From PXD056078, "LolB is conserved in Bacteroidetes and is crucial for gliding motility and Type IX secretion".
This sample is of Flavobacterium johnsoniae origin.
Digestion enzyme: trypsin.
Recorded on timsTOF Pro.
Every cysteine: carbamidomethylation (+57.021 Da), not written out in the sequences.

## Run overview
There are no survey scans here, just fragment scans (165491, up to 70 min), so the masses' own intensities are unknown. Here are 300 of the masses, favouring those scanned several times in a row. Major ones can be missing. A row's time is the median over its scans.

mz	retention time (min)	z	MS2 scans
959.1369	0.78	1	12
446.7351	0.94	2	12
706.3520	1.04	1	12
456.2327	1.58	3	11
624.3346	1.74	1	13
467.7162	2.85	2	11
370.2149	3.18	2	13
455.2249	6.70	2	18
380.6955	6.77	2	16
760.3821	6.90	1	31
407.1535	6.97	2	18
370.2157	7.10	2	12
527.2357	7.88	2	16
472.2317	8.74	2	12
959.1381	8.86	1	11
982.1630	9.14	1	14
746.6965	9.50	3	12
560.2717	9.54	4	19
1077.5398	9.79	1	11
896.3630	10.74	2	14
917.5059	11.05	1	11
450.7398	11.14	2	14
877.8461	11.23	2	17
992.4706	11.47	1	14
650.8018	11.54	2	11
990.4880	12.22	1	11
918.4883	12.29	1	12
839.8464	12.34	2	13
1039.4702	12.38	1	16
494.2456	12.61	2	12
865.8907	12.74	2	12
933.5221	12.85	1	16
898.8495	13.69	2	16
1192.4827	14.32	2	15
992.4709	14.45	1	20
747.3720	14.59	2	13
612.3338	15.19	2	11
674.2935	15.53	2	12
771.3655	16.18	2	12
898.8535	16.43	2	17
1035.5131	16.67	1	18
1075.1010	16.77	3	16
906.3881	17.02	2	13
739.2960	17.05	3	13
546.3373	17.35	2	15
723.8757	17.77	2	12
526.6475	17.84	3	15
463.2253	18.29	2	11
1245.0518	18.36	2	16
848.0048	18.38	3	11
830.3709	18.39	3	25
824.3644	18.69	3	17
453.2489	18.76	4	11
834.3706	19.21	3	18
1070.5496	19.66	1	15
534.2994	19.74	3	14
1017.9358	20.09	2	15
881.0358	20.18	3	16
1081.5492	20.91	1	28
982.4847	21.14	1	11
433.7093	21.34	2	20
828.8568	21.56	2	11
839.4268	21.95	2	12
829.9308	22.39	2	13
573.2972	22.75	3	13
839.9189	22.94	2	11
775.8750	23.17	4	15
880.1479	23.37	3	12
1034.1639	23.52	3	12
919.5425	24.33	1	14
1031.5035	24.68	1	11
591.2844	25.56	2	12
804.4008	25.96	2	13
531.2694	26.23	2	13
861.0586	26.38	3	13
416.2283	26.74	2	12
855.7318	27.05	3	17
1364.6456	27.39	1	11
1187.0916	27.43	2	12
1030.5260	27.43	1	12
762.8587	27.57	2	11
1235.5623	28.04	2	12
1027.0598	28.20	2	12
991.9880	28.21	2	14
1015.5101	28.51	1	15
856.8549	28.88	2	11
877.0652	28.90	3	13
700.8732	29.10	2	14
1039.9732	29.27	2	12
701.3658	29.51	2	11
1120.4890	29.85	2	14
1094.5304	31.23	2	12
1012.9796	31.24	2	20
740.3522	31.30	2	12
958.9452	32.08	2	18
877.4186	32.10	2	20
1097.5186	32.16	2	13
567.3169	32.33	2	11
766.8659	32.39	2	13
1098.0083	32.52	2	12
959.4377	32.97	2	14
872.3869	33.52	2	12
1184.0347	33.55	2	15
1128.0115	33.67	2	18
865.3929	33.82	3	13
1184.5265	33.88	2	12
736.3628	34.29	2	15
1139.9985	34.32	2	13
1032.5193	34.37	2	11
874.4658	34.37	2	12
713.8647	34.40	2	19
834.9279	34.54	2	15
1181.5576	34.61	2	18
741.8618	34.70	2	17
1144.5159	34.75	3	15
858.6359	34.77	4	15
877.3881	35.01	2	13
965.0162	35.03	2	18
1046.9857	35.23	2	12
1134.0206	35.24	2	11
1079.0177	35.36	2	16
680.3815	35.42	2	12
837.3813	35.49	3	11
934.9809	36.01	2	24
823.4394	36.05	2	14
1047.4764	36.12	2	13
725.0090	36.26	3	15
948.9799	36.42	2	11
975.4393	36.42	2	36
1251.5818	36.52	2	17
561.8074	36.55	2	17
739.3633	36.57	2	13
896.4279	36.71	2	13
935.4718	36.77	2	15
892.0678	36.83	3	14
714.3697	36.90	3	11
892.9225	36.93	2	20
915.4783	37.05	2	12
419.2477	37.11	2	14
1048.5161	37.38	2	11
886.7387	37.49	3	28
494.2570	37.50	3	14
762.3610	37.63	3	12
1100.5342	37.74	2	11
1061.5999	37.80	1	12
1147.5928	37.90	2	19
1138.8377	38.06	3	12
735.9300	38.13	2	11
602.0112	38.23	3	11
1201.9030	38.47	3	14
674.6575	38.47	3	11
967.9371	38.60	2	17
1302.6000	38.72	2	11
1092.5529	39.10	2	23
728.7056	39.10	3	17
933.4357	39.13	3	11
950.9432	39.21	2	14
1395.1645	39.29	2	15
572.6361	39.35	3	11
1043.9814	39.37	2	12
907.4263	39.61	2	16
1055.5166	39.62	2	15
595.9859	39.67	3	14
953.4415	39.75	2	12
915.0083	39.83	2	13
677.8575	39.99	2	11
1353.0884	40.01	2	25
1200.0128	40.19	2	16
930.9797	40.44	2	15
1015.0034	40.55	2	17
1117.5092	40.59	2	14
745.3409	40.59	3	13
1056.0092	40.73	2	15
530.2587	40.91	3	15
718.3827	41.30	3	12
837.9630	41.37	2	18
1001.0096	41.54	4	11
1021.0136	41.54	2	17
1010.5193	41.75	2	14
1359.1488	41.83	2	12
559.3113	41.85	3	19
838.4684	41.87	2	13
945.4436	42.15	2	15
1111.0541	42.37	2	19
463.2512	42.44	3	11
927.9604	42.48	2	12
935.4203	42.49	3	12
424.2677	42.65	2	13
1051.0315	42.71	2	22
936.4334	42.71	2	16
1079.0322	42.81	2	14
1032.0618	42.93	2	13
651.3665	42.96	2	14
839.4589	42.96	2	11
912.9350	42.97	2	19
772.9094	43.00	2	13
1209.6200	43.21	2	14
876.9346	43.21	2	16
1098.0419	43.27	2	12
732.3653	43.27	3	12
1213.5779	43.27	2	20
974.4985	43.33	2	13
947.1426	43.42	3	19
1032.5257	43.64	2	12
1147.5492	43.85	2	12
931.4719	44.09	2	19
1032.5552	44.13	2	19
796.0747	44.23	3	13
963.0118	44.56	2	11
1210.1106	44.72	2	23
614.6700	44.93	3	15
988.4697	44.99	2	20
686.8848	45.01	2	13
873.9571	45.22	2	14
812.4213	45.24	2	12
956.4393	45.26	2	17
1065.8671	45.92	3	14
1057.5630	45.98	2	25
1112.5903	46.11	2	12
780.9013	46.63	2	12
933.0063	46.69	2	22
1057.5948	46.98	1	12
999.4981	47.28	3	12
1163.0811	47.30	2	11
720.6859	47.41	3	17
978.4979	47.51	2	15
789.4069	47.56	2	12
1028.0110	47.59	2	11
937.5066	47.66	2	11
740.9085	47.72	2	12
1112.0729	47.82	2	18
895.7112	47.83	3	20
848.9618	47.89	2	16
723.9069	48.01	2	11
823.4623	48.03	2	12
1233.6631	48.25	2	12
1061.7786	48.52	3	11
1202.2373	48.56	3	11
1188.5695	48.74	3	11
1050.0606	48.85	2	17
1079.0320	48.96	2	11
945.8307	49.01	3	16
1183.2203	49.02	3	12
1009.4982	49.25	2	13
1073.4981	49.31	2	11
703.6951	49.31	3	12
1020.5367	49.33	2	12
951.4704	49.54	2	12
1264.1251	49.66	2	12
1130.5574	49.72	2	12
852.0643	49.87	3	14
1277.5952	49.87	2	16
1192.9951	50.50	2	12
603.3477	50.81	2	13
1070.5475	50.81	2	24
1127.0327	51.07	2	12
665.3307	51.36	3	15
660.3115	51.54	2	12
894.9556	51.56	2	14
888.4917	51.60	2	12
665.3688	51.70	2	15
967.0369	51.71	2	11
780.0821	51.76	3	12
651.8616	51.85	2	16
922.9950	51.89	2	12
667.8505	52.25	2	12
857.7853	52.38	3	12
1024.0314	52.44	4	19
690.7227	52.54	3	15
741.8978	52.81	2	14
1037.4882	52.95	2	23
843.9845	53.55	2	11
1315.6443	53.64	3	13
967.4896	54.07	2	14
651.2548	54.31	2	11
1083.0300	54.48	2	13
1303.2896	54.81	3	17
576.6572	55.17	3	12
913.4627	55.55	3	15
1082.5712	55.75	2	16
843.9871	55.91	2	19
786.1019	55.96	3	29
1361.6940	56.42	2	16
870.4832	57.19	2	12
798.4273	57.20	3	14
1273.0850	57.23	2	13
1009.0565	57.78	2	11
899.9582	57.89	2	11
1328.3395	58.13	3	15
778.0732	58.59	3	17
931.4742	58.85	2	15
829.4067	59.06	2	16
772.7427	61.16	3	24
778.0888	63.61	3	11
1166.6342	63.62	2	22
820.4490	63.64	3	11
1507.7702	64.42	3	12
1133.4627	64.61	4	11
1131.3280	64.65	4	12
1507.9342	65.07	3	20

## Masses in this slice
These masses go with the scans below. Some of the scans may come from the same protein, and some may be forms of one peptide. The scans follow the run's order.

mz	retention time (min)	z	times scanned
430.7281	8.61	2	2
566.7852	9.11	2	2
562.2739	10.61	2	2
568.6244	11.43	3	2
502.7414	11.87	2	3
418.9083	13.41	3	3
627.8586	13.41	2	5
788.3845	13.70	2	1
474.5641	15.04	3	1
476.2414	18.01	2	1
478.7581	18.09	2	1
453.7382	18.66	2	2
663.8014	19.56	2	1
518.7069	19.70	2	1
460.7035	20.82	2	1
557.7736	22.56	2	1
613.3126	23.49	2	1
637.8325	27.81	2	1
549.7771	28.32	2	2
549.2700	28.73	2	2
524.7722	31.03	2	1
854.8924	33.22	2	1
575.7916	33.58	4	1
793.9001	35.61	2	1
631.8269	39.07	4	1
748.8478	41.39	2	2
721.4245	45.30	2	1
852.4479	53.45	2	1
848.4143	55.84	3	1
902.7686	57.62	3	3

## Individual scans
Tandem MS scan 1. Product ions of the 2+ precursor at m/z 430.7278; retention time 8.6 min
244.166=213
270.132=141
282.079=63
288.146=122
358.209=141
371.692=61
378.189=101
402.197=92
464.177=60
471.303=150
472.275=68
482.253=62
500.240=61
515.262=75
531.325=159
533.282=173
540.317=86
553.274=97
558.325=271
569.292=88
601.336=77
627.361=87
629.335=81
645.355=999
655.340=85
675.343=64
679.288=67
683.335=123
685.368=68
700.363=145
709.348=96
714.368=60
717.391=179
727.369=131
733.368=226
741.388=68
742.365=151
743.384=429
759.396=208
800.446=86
Assigned peaks: y2 +PK at 244.17 | y3 +N at 358.21 | y5 +SL at 558.33 | y6 +S at 645.36 | y7 +N at 759.40 | y5-H2O at 540.32 | y7-H2O at 741.39 | y7-NH3^2+ at 371.69 | int NSSL at 402.20
Possible sequences:
1. TNSSLNPK: high

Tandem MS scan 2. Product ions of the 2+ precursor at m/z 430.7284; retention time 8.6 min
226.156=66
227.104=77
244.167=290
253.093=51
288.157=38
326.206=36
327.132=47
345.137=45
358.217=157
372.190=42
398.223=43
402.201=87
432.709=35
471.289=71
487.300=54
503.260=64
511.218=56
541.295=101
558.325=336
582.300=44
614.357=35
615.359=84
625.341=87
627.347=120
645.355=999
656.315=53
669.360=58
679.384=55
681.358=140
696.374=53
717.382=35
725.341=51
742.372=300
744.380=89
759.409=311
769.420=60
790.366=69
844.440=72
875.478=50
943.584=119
Same precursor as scan 1 and at about the same time. The peaks in common include scan 1's y2, y5, y6 and y7.
Assigned peaks: y2 +PK at 244.17 | y4 +LN at 471.29 | y5 +S at 558.33 | y6 +S at 645.36 | y7 +N at 759.41 | y2-H2O at 226.16 | y5-NH3 at 541.30 | y6-H2O at 627.35 | y7-NH3 at 742.37 | int SSL at 288.16 | int NSSL at 402.20
Possible sequences:
1. TNSSLNPK: high

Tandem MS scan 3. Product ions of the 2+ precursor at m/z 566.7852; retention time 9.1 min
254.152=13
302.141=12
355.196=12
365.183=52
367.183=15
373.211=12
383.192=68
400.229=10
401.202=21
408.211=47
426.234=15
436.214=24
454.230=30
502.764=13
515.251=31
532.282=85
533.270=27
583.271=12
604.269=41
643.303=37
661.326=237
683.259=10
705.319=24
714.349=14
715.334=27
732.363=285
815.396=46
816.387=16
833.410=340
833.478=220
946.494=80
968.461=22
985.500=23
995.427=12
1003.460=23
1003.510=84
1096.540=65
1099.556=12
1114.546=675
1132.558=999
Assigned peaks: y4 at 532.28 | y5 +E at 661.33 | y6 +A at 732.36 | y7 +T at 833.41 | y8 +L at 946.49 | y9 +G at 1003.51 | b4 at 401.20 | y3-NH3 at 400.23 | y4-NH3 at 515.25 | y6-H2O at 714.35 | y6-NH3 at 715.33 | y7-H2O at 815.40 | y7-NH3 at 816.39 | y9-H2O at 985.50 | b4-H2O at 383.19 | b5-H2O at 454.23 | b6-H2O at 583.27 | parent at 1132.56
Possible sequences:
1. EGLTAEDNRK: high

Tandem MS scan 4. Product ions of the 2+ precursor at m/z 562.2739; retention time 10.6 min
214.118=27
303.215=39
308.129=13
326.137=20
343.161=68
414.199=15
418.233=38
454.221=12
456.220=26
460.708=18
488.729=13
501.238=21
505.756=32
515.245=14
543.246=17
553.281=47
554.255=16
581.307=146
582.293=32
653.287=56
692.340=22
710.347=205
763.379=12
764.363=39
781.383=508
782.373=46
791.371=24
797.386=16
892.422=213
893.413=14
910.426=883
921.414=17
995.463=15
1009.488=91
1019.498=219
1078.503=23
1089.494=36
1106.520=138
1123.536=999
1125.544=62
Assigned peaks: y2 +RK at 303.22 | y4 +YD at 581.31 | y5 +E at 710.35 | y6 +A at 781.38 | y7 +E at 910.43 | y8 +V at 1009.49 | b2 +NV at 214.12 | b3 +E at 343.16 | b4 +A at 414.20 | b5 +E at 543.25 | y5-H2O at 692.34 | y6-H2O at 763.38 | y6-NH3 at 764.36 | y7-H2O at 892.42 | y7-NH3 at 893.41 | b3-NH3 at 326.14 | a5 at 515.25 | parent at 1123.54
Possible sequences:
1. NVEAEYDRK: high

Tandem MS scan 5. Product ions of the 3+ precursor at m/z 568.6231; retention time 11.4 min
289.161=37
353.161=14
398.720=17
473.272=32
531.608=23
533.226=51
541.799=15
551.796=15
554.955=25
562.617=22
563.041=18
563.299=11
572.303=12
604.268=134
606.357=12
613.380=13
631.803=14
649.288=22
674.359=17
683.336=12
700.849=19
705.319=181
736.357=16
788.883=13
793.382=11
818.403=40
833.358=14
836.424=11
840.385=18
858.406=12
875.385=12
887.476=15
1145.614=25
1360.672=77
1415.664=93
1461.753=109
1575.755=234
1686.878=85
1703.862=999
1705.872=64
Assigned peaks: y2 +NR at 289.16 | y4 +ED at 533.23 | y5 +A at 604.27 | y6 +T at 705.32 | y6^2+ at 353.16 | y7 +L at 818.40 | y12 at 1360.67 | y14 +NT at 1575.76 | b5 at 572.30 | y8-NH3 at 858.41 | b10-H2O^2+ at 541.80 | parent-H2O^3+ at 562.62 | parent at 1703.86
Possible sequences:
1. KNTVEKEGLTAEDNR: high

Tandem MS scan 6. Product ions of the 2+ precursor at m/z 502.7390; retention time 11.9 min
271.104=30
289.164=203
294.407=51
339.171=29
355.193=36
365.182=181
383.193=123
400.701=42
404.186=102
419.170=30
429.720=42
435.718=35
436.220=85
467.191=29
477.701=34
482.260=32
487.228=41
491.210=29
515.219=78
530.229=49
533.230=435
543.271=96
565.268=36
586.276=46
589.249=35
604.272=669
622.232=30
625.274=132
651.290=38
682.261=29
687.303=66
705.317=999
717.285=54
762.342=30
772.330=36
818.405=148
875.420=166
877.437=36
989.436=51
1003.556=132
Relative to scan 3, this peptide measures about 128.09 Da lighter. Shifted by that mass: scan 3's y4 to 404.19 (y3 here), y5 to 533.23 (y4 here), y6 to 604.27 (y5 here), y7 to 705.32 (y6 here), y8 to 818.41 (y7 here).
Assigned peaks: y2 +NR at 289.16 | y3 +D at 404.19 | y4 +E at 533.23 | y5 +A at 604.27 | y6 +T at 705.32 | y7 +L at 818.41 | y8 +G at 875.42 | y4-H2O at 515.22 | y6-H2O at 687.30 | y7-H2O^2+ at 400.70 | b4-H2O at 383.19
Possible sequences:
1. EGLTAEDNR: high

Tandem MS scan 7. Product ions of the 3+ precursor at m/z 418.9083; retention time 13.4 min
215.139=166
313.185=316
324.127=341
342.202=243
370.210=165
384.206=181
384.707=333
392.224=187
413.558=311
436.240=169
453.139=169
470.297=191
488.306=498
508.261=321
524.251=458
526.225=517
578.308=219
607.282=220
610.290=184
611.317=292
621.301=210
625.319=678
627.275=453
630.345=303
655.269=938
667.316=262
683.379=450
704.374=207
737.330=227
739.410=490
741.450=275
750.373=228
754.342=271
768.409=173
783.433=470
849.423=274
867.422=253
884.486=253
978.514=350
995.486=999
Assigned peaks: y4 at 488.31 | y5^2+ +H at 313.19 | y7 +TG at 783.43 | y7^2+ at 392.22 | y8 +T at 884.49 | b6 at 630.35 | b7^2+ +H at 384.21 | y4-H2O at 470.30 | b7-NH3 at 750.37
Possible sequences:
1. KLETTGHEVLK: fairly high

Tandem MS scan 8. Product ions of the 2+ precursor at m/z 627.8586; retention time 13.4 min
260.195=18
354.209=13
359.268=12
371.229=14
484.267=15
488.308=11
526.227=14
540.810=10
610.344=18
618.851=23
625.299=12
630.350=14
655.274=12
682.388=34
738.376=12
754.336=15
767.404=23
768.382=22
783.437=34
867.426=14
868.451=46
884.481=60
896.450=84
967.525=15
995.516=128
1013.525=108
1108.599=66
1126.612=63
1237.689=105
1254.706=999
The same neutral mass as scan 7, at another charge and at about the same time. Shared peaks include that scan's b6, y4, y7 and y8.
Assigned peaks: y2 +LK at 260.20 | y3 +V at 359.27 | y4 +E at 488.31 | y6 +GH at 682.39 | y7 +T at 783.44 | y8 +T at 884.48 | y9 +E at 1013.53 | y10 +L at 1126.61 | b3 +KLE at 371.23 | b6 +TTG at 630.35 | b7 +H at 767.40 | b8 +E at 896.45 | b9 +V at 995.52 | b10 +L at 1108.60 | a8 at 868.45 | a9 at 967.53 | parent-H2O^2+ at 618.85 | parent at 1254.71
Possible sequences:
1. KLETTGHEVLK: high

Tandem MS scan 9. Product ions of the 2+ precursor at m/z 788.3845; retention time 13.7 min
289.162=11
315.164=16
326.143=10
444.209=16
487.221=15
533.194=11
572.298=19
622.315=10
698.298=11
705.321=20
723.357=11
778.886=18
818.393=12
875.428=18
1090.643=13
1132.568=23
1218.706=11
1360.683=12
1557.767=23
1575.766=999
Compared with scan 5, this peptide measures about 128.09 Da lighter. Recurring here: scan 5's y2, y6, y7 and y12. Shifted by that mass: that scan's b5 to 444.21 (b4 here).
Assigned peaks: y2 +NR at 289.16 | y6 at 705.32 | y7 +L at 818.39 | y8 +G at 875.43 | y10 +KE at 1132.57 | y12 +VE at 1360.68 | b3 +NTV at 315.16 | b4 +E at 444.21 | b5 +K at 572.30 | parent at 1575.77
Possible sequences:
1. NTVEKEGLTAEDNR: fairly high

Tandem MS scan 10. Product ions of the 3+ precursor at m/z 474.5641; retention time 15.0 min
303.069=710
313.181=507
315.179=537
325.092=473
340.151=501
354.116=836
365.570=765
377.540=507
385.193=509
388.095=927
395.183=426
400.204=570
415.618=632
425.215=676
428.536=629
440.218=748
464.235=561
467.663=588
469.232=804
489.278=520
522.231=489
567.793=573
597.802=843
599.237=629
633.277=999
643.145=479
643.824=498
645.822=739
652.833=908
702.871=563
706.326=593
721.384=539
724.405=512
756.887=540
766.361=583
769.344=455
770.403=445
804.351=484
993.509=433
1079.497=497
Assigned peaks: y4 at 489.28 | y8 at 993.51 | y10-NH3^2+ at 645.82
Possible sequences:
1. NQWKDNFEGKR: very low

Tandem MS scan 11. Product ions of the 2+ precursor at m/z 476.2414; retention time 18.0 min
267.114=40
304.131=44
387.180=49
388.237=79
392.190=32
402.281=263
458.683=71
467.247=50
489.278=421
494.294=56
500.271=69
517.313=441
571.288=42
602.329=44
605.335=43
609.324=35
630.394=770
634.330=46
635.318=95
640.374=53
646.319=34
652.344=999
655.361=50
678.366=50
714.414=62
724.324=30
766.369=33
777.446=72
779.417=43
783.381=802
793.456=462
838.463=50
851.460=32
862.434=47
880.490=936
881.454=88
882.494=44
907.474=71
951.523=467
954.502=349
Assigned peaks: y3 +VNR at 388.24 | y4 +T at 489.28 | y5 +Y at 652.34 | y6 +M at 783.38 | y6^2+ at 392.19 | y5-H2O at 634.33 | y5-NH3 at 635.32 | y6-NH3 at 766.37 | y7-H2O at 862.43
Possible sequences:
1. APMYTVNR: high

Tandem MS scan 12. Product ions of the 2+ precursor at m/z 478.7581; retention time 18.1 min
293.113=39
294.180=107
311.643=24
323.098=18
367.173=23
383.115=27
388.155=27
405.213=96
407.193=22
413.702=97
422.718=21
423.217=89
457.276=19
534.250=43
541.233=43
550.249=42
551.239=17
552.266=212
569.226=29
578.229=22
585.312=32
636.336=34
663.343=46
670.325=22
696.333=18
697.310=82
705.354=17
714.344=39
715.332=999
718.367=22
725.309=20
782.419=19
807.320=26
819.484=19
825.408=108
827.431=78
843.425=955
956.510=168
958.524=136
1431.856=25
Assigned peaks: y2 +FK at 294.18 | y3 +E at 423.22 | y4 +E at 552.27 | y5 +Y at 715.33 | y6 +K at 843.43 | b5 at 663.34 | y3-H2O at 405.21 | y4-H2O at 534.25 | y5-H2O at 697.31 | y6-H2O at 825.41 | y6-NH3^2+ at 413.70 | parent at 956.51 | int YE at 293.11 | int KYEE at 550.25 | int YEEF at 569.23
Possible sequences:
1. IKYEEFK: high

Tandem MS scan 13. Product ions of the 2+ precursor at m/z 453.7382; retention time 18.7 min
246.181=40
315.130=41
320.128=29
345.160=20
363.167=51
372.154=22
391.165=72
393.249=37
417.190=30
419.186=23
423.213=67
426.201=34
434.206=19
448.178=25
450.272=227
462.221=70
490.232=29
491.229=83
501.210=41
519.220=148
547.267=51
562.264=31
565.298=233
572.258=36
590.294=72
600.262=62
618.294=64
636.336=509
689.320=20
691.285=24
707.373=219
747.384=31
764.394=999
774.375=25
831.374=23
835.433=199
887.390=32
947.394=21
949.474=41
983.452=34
Assigned peaks: y2 +VK at 246.18 | y3 +F at 393.25 | y4 +G at 450.27 | y5 +D at 565.30 | y6 +A at 636.34 | y7 +A at 707.37 | y8 +G at 764.39 | y9 +A at 835.43 | int GAAD at 315.13
Possible sequences:
1. AAGAADGFVK: high

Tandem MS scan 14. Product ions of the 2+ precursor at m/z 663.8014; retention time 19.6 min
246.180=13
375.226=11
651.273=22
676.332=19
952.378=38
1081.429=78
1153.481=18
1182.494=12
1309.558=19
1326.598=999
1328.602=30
Assigned peaks: y2 +VK at 246.18 | y3 +E at 375.23 | y5 +WD at 676.33 | b5 at 651.27 | b7 +WD at 952.38 | b8 +E at 1081.43 | parent at 1326.60
Possible sequences:
1. YSREDWDEVK: fairly high

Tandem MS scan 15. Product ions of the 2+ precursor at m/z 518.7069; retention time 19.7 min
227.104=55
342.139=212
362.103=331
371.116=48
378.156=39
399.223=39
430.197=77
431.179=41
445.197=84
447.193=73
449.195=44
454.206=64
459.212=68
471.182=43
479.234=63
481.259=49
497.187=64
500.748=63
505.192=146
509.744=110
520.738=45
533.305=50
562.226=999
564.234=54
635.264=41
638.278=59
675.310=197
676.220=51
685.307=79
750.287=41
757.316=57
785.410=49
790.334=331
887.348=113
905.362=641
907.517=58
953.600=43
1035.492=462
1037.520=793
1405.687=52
Assigned peaks: y3 +GEH at 342.14 | y5 +GY at 562.23 | y6 +I at 675.31 | y7 +D at 790.33 | y8 +D at 905.36 | b3 +MDD at 362.10 | y8-H2O at 887.35
Possible sequences:
1. MDDIGYGEH: high

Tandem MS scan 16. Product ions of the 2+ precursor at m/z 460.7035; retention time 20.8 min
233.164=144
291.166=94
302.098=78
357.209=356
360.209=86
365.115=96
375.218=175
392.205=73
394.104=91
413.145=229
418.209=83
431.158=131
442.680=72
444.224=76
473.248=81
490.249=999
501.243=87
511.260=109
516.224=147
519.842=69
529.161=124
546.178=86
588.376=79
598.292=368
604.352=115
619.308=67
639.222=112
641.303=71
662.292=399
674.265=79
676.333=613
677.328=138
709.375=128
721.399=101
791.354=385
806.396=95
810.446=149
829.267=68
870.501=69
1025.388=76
Compared with scan 14, this peptide measures about 406.20 Da lighter. Shared peaks include that scan's y3 and y5. Shifted by that mass: that scan's b7 to 546.18 (b4 here).
Assigned peaks: y3 +EVK at 375.22 | y4 +D at 490.25 | y5 +W at 676.33 | y6 +D at 791.35 | b3 +EDW at 431.16 | b4 +D at 546.18 | y3-H2O at 357.21 | b3-H2O at 413.15
Possible sequences:
1. EDWDEVK: high

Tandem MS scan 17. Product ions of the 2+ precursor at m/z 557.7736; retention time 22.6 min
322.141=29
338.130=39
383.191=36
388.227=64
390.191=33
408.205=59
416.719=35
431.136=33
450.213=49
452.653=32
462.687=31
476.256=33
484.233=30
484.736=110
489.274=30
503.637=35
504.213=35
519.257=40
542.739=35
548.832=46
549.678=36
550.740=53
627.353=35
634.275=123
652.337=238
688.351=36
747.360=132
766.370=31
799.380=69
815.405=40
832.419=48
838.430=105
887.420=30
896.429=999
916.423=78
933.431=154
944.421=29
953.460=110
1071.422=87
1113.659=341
Compared with scan 11, this peptide measures about 163.06 Da heavier. The peaks in common include scan 11's y3, y4 and y5.
Assigned peaks: y3 +VNR at 388.23 | y4 +T at 489.27 | y5 +Y at 652.34 | y7 +PM(+15.99) at 896.43 | y8^2+ +A at 484.23
Possible sequences:
1. FAPM(+15.99)YTVNR: high

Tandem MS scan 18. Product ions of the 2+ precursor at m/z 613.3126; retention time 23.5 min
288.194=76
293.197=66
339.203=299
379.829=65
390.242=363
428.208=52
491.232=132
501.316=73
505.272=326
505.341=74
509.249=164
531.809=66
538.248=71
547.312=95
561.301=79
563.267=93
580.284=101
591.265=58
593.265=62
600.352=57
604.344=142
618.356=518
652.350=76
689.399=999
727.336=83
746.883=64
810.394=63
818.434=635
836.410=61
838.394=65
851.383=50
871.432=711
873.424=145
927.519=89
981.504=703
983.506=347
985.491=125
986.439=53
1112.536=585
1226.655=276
Assigned peaks: y3 +SRK at 390.24 | y4 +D at 505.27 | y5 +L at 618.36 | y6 +A at 689.40 | y7 +E at 818.43 | y8 +Y at 981.50 | y9 +M at 1112.54 | y5-H2O at 600.35
Possible sequences:
1. LMYEALDSRK: high

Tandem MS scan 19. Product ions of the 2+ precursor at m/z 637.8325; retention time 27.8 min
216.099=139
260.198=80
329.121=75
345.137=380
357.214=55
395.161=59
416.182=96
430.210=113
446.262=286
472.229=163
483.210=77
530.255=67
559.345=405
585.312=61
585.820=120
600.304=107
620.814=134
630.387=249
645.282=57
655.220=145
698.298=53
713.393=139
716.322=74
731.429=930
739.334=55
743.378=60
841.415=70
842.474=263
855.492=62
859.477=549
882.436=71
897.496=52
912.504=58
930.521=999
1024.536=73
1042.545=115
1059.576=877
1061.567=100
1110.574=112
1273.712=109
Assigned peaks: y2 +LK at 260.20 | y4 +AD at 446.26 | y5 +L at 559.35 | y6 +A at 630.39 | y7 +T at 731.43 | y8 +Q at 859.48 | y9 +A at 930.52 | y10 +E at 1059.58 | b2 +SQ at 216.10 | b3 +E at 345.14 | b4 +A at 416.18 | b6 +QT at 645.28 | b7 +A at 716.32 | y3-H2O at 357.21 | y8-NH3 at 842.47 | y9-H2O at 912.50 | y10-NH3 at 1042.55 | y11-H2O^2+ at 585.31 | b7-H2O at 698.30 | b9-H2O at 882.44
Possible sequences:
1. SQEAQTALADLK: high

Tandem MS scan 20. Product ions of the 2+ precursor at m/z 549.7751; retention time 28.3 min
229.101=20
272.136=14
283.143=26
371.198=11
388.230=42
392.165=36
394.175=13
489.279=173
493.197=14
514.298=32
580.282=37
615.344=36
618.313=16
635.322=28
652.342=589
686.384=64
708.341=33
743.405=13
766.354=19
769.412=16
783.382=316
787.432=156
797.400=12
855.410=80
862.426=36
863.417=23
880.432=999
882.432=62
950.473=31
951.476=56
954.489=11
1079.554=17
Compared with scan 17, this peptide measures about 16.00 Da lighter. The peaks in common include that scan's y3, y4 and y5. Shifted by that mass: scan 17's y7 to 880.43.
Assigned peaks: y3 +VNR at 388.23 | y4 +T at 489.28 | y5 +Y at 652.34 | y6 +M at 783.38 | y7 +P at 880.43 | y8 +A at 951.48 | y2-NH3 at 272.14 | y5-NH3 at 635.32 | y6-NH3 at 766.35 | y7-H2O at 862.43 | y7-NH3 at 863.42 | int PM at 229.10 | int PMY at 392.17
Possible sequences:
1. FAPMYTVNR: high
Further peaks fit a co-eluting peptide: FYTATPEIR (2+), giving y4 at 514.30 | y5 at 615.34 | y6 at 686.38 | y7 at 787.43

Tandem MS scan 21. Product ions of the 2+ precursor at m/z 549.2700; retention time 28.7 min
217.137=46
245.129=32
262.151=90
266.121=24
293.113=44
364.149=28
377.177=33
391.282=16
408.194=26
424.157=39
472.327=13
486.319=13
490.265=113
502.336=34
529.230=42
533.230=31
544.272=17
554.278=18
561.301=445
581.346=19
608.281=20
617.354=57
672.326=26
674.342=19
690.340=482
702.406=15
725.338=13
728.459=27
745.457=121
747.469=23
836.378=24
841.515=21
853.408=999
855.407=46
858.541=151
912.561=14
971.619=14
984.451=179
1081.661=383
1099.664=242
Against scan 18, this peptide measures about 128.09 Da lighter. Shifted by that mass: scan 18's y3 to 262.15 (y2 here), y4 to 377.18 (y3 here), y5 to 490.27 (y4 here), y6 to 561.30 (y5 here), y7 to 690.34 (y6 here).
Assigned peaks: y2 +SR at 262.15 | y3 +D at 377.18 | y4 +L at 490.27 | y5 +A at 561.30 | y6 +E at 690.34 | y7 +Y at 853.41 | y8 +M at 984.45 | b2 +LM at 245.13 | b3 +Y at 408.19 | b5 +EA at 608.28 | b7 +LD at 836.38 | y5-NH3 at 544.27 | y6-H2O at 672.33 | a2 at 217.14 | int YE at 293.11 | int YEA at 364.15 | int MYE at 424.16
Possible sequences:
1. LMYEALDSR: high

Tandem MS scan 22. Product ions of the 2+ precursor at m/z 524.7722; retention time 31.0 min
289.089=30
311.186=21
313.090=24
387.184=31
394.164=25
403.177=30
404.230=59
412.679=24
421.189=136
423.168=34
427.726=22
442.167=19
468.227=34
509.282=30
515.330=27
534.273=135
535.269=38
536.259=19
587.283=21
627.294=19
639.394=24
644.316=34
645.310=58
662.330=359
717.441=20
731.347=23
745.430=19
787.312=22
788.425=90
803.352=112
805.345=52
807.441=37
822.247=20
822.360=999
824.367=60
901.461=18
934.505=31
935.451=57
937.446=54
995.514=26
Assigned peaks: y3 +MDR at 421.19 | y4 +I at 534.27 | y5 +Q at 662.33 | y6 +C at 822.36 | y7 +L at 935.45 | y7^2+ at 468.23 | y3-H2O at 403.18 | y5-H2O at 644.32 | y5-NH3 at 645.31 | y6-NH3 at 805.35
Possible sequences:
1. LLCQIMDR: high

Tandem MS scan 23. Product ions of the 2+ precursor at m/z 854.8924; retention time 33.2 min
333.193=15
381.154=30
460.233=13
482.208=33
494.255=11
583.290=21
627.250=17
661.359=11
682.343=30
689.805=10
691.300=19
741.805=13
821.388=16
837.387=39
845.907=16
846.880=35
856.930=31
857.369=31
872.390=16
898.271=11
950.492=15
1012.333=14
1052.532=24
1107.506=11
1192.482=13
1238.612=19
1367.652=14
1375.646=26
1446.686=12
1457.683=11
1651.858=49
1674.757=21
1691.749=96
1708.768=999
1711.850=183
Assigned peaks: y2 +WK at 333.19 | y7 at 837.39 | y8 +I at 950.49 | y12 at 1457.68 | b3 +NHE at 381.15 | b4 +T at 482.21 | b7 +YNI at 872.39 | b5-H2O at 627.25
Possible sequences:
1. NHETYNIGGFNEWK: fairly high

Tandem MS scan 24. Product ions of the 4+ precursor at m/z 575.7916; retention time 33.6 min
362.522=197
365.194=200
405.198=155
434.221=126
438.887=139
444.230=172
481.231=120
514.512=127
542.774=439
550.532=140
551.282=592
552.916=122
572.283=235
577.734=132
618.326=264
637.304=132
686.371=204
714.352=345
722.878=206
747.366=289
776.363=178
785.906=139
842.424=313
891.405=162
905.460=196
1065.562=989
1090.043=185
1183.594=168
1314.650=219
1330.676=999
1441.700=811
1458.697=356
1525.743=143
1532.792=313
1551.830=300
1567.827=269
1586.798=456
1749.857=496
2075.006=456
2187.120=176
Assigned peaks: y5 at 618.33 | y6 +E at 747.37 | y9^2+ +HTV at 542.77 | y11 +FV at 1330.68 | y11^3+ at 444.23 | y13 +QQ at 1586.80 | y14 +Y at 1749.86 | b3 +NIH at 365.19 | b6 +SVY at 714.35 | b7 +Q at 842.42 | y12-NH3 at 1441.70 | b4-H2O at 434.22
Possible sequences:
1. NIHSVYQQFVHTVENNKDK: high

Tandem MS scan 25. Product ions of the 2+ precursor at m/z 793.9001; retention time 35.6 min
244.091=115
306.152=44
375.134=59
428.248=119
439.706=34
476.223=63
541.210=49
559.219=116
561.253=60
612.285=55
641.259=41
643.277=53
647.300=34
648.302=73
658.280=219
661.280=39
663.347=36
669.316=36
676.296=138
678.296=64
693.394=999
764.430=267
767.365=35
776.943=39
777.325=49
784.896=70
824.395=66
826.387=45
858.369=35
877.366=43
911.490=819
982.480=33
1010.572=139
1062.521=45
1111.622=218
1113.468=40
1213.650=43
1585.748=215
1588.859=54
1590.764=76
Assigned peaks: y4 at 428.25 | y7 +PPA at 693.39 | y8 +A at 764.43 | y9 +F at 911.49 | y10 +V at 1010.57 | y11 +T at 1111.62 | b2 +NE at 244.09 | b3 +M at 375.13 | b6 +TTV at 676.30 | y13-H2O^2+ at 663.35 | b5-H2O at 559.22 | b6-H2O at 658.28 | b8-NH3 at 877.37 | a6 at 648.30 | parent-H2O^2+ at 784.90
Possible sequences:
1. NEMTTVFAPPAPSPK: high

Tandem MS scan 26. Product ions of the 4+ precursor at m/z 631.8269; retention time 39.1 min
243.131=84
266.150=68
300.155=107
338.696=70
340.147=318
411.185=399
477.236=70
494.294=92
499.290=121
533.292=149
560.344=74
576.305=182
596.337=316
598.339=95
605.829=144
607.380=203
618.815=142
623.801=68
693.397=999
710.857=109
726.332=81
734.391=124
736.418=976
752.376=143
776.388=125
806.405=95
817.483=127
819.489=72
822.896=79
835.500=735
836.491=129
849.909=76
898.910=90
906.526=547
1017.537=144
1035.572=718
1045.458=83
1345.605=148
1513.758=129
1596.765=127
Assigned peaks: y5 at 499.29 | y6 +P at 596.34 | y7 +P at 693.40 | b13-NH3 at 1596.77
Possible sequences:
1. IKYEEFKNEMTTVFAPPAPSPK: low
Further peaks fit a co-eluting peptide: EVEAVELYALK (2+), giving y4 at 494.29 | y5 at 607.38 | y8 at 906.53 | y9 at 1035.57

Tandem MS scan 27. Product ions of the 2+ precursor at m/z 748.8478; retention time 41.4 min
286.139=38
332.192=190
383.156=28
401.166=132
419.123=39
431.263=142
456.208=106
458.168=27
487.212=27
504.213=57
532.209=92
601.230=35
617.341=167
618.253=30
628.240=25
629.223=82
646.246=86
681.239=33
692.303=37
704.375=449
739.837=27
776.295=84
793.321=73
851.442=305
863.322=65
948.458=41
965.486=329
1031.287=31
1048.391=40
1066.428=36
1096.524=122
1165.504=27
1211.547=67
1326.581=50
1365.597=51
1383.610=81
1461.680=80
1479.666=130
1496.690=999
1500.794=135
Assigned peaks: y3 +NAK at 332.19 | y4 +V at 431.26 | y5 +W at 617.34 | y6 +S at 704.38 | y7 +F at 851.44 | y8 +N at 965.49 | y9 +M at 1096.52 | y10 +D at 1211.55 | y11 +D at 1326.58 | y12 +G at 1383.61 | y12^2+ at 692.30 | b3 +IGD at 286.14 | b4 +D at 401.17 | b5 +M at 532.21 | b6 +N at 646.25 | b7 +F at 793.32 | b9 +SW at 1066.43 | b10 +V at 1165.50 | y8-NH3 at 948.46 | y12-H2O at 1365.60 | b4-H2O at 383.16 | b6-H2O at 628.24 | b6-NH3 at 629.22 | b7-NH3 at 776.30 | b8-NH3 at 863.32 | a5 at 504.21 | a6 at 618.25 | parent-H2O^2+ at 739.84 | parent at 1496.69 | int GDDM at 419.12
Possible sequences:
1. IGDDMNFSWVNAK: high

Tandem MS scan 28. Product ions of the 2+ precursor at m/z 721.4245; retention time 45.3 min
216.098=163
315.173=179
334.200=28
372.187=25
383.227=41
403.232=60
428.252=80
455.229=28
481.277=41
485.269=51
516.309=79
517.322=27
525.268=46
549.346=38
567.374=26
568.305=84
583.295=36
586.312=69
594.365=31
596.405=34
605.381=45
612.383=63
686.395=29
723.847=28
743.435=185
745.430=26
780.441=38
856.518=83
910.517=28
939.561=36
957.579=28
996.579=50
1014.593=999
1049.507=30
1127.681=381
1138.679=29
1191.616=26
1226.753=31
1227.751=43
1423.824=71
Assigned peaks: y4 at 403.23 | y5 +L at 516.31 | y7 +NL at 743.44 | y8 +I at 856.52 | y9 +T at 957.58 | y10 +G at 1014.59 | y11 +I at 1127.68 | y12 +V at 1226.75 | b2 +TN at 216.10 | b4 +VI at 428.25 | b5 +G at 485.27 | b6 +T at 586.31 | y6-NH3 at 612.38 | y9-H2O at 939.56 | y10-H2O at 996.58 | b6-H2O at 568.31 | y12 iso1 at 1227.75
Possible sequences:
1. TNVIGTINLLNAAK: high

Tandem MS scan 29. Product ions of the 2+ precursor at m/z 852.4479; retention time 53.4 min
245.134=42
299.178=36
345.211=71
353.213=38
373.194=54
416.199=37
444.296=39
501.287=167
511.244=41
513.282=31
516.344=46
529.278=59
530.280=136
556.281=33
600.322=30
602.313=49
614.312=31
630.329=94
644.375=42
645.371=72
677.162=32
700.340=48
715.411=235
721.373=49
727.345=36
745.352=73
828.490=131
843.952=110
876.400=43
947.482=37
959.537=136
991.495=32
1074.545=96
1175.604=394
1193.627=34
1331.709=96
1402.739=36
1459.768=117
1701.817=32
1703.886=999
Assigned peaks: y4 at 444.30 | y6 +EA at 644.38 | y7 +A at 715.41 | y8 +I at 828.49 | y9 +M at 959.54 | y10 +D at 1074.55 | y11 +T at 1175.60 | y13 +GV at 1331.71 | y14 +A at 1402.74 | y15 +G at 1459.77 | b2 +MI at 245.13 | b4 +GA at 373.19 | b6 +GV at 529.28 | b7 +T at 630.33 | b8 +D at 745.35 | b9 +M at 876.40 | y15-H2O^2+ at 721.37 | b8-H2O at 727.35 | a6 at 501.29 | parent at 1703.89
Possible sequences:
1. MIGAGVTDMIAEAVVAR: high

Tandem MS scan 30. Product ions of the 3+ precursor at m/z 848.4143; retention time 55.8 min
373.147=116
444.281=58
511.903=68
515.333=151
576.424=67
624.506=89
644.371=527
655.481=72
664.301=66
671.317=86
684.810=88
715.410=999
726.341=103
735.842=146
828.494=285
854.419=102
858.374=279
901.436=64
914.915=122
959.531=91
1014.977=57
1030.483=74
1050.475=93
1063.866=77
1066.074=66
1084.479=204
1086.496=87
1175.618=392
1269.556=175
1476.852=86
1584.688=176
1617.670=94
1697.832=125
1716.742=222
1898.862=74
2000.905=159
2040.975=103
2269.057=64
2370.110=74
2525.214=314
Compared with scan 29, the neutral mass is about 839.34 Da heavier. Recurring here: scan 29's y6, y7, y8, y9 and y11. Moved by the same mass: that scan's b2 to 1084.48 (b9 here), b8 to 1584.69 (b15 here).
Assigned peaks: y5 at 515.33 | y6 +E at 644.37 | y7 +A at 715.41 | y8 +I at 828.49 | y9 +M at 959.53 | y11 +TD at 1175.62 | b3 +GEW at 373.15 | b9 at 1084.48 | b12 +GAG at 1269.56 | b13^2+ +V at 684.81 | b15 +TD at 1584.69 | b16^2+ +M at 858.37 | b17^2+ +I at 914.92 | b20^2+ +AEA at 1050.48 | y20-NH3 at 2040.98 | b14-H2O^2+ at 726.34
Possible sequences:
1. GEWLGCHMIGAGVTDMIAEAVVAR: fairly high

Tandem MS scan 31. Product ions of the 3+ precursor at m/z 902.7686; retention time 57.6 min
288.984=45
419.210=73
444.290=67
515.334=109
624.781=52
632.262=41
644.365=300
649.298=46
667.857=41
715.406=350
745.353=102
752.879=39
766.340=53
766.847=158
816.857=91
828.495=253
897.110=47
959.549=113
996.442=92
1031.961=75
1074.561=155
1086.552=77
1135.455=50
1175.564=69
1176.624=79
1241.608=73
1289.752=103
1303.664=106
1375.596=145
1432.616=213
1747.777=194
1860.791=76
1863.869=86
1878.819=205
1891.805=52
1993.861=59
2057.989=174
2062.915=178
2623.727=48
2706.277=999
Against scan 30, the neutral mass is about 163.06 Da heavier. Shared peaks include that scan's y5, y6, y7, y8 and y9. Moved by the same mass, divided by the ion's charge: scan 30's b12 to 1432.62 (b13 here), b13^2+ to 766.34 (b14^2+ here), b15 to 1747.78 (b16 here), b17^2+ to 996.44 (b18^2+ here).
Assigned peaks: y4 at 444.29 | y5 +A at 515.33 | y6 +E at 644.37 | y7 +A at 715.41 | y8 +I at 828.50 | y9 +M at 959.55 | y10 +D at 1074.56 | y20 at 2057.99 | b5 at 649.30 | b12 at 1375.60 | b13 +G at 1432.62 | b14^2+ +V at 766.34 | b15^2+ +T at 816.86 | b16 +D at 1747.78 | b17 +M at 1878.82 | b18^2+ +I at 996.44 | b19 +A at 2062.92 | b19^2+ at 1031.96 | b17-H2O at 1860.79 | parent at 2706.28
Possible sequences:
1. YGEWLGCHMIGAGVTDMIAEAVVAR: fairly high

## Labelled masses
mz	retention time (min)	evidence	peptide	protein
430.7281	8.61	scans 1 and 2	TNSSLNPK	Cytochrome d ubiquinol oxidase subunit II (A0A1J7CQA9)
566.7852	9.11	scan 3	EGLTAEDNRK	Hypothetical lipoprotein (A5F9X2)
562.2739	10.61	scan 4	NVEAEYDRK	Hypothetical lipoprotein (A5F9X2)
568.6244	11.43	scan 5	KNTVEKEGLTAEDNR	Hypothetical lipoprotein (A5F9X2)
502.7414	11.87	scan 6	EGLTAEDNR	Hypothetical lipoprotein (A5F9X2)
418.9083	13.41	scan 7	KLETTGHEVLK	Dihydrolipoyl dehydrogenase (A0A1M5IQ39)
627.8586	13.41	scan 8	KLETTGHEVLK	Dihydrolipoyl dehydrogenase (A0A1M5IQ39)
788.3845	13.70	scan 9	NTVEKEGLTAEDNR	Hypothetical lipoprotein (A5F9X2)
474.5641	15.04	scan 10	NQWKDNFEGKR (only a guess)	dTDP-glucose 4,6-dehydratase (A5FN32), if the peptide is right
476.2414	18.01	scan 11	APMYTVNR	Hypothetical lipoprotein (A5F9X2)
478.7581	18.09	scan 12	IKYEEFK	Hypothetical lipoprotein (A5F9X2)
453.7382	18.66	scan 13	AAGAADGFVK	Dihydrolipoyl dehydrogenase (A0A1M5IQ39)
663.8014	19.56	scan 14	YSREDWDEVK	Hypothetical lipoprotein (A5F9X2)
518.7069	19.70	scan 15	MDDIGYGEH	Cytochrome d ubiquinol oxidase subunit II (A0A1J7CQA9)
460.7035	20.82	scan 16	EDWDEVK	Hypothetical lipoprotein (A5F9X2)
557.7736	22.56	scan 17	FAPM(+15.99)YTVNR	Hypothetical lipoprotein (A5F9X2)
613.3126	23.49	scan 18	LMYEALDSRK	Hypothetical lipoprotein (A5F9X2)
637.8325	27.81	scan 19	SQEAQTALADLK	Hypothetical lipoprotein (A5F9X2)
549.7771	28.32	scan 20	FAPMYTVNR	Hypothetical lipoprotein (A5F9X2)
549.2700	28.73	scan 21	LMYEALDSR	Hypothetical lipoprotein (A5F9X2)
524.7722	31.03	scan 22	LLCQIMDR	dTDP-glucose 4,6-dehydratase (A5FN32)
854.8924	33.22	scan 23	NHETYNIGGFNEWK	dTDP-glucose 4,6-dehydratase (A5FN32)
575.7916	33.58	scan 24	NIHSVYQQFVHTVENNKDK	Hypothetical lipoprotein (A5F9X2)
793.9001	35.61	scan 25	NEMTTVFAPPAPSPK	Hypothetical lipoprotein (A5F9X2)
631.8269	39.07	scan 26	IKYEEFKNEMTTVFAPPAPSPK (uncertain)	Hypothetical lipoprotein (A5F9X2), if the peptide is right
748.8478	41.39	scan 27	IGDDMNFSWVNAK	Hypothetical lipoprotein (A5F9X2)
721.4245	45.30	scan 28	TNVIGTINLLNAAK	dTDP-glucose 4,6-dehydratase (A5FN32)
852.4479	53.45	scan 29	MIGAGVTDMIAEAVVAR	Dihydrolipoyl dehydrogenase (A0A1M5IQ39)
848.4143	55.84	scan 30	GEWLGCHMIGAGVTDMIAEAVVAR	Dihydrolipoyl dehydrogenase (A0A1M5IQ39)
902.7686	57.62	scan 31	YGEWLGCHMIGAGVTDMIAEAVVAR	Dihydrolipoyl dehydrogenase (A0A1M5IQ39)

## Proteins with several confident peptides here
- Scans 1, 2 and 15: 2 peptides of Cytochrome d ubiquinol oxidase subunit II (BKM63_00405, A0A1J7CQA9). These scans cover residues 202-209 and 350-358 of its 358 residues.
- Scans 3, 4, 5, 6, 9, 11, 12, 14, 16, 17, 18, 19, 20, 21, 24, 25 and 27: 16 peptides of Hypothetical lipoprotein (Fjoh_5000, A5F9X2). These scans cover residues 56-76, 90-111, 124-190 and 198-206 of its 219 residues. Scan 26 may belong here too.
- Scans 7, 8, 13, 29, 30 and 31: 5 peptides of Dihydrolipoyl dehydrogenase (SAMN05444388_102205, A0A1M5IQ39). These scans cover residues 385-394 and 401-436 of its 462 residues.
- Scans 22, 23 and 28: 3 peptides of dTDP-glucose 4,6-dehydratase (Fjoh_0354, A5FN32). These scans cover residues 101-114, 241-254 and 261-268 of its 348 residues. Scan 10 may belong here too.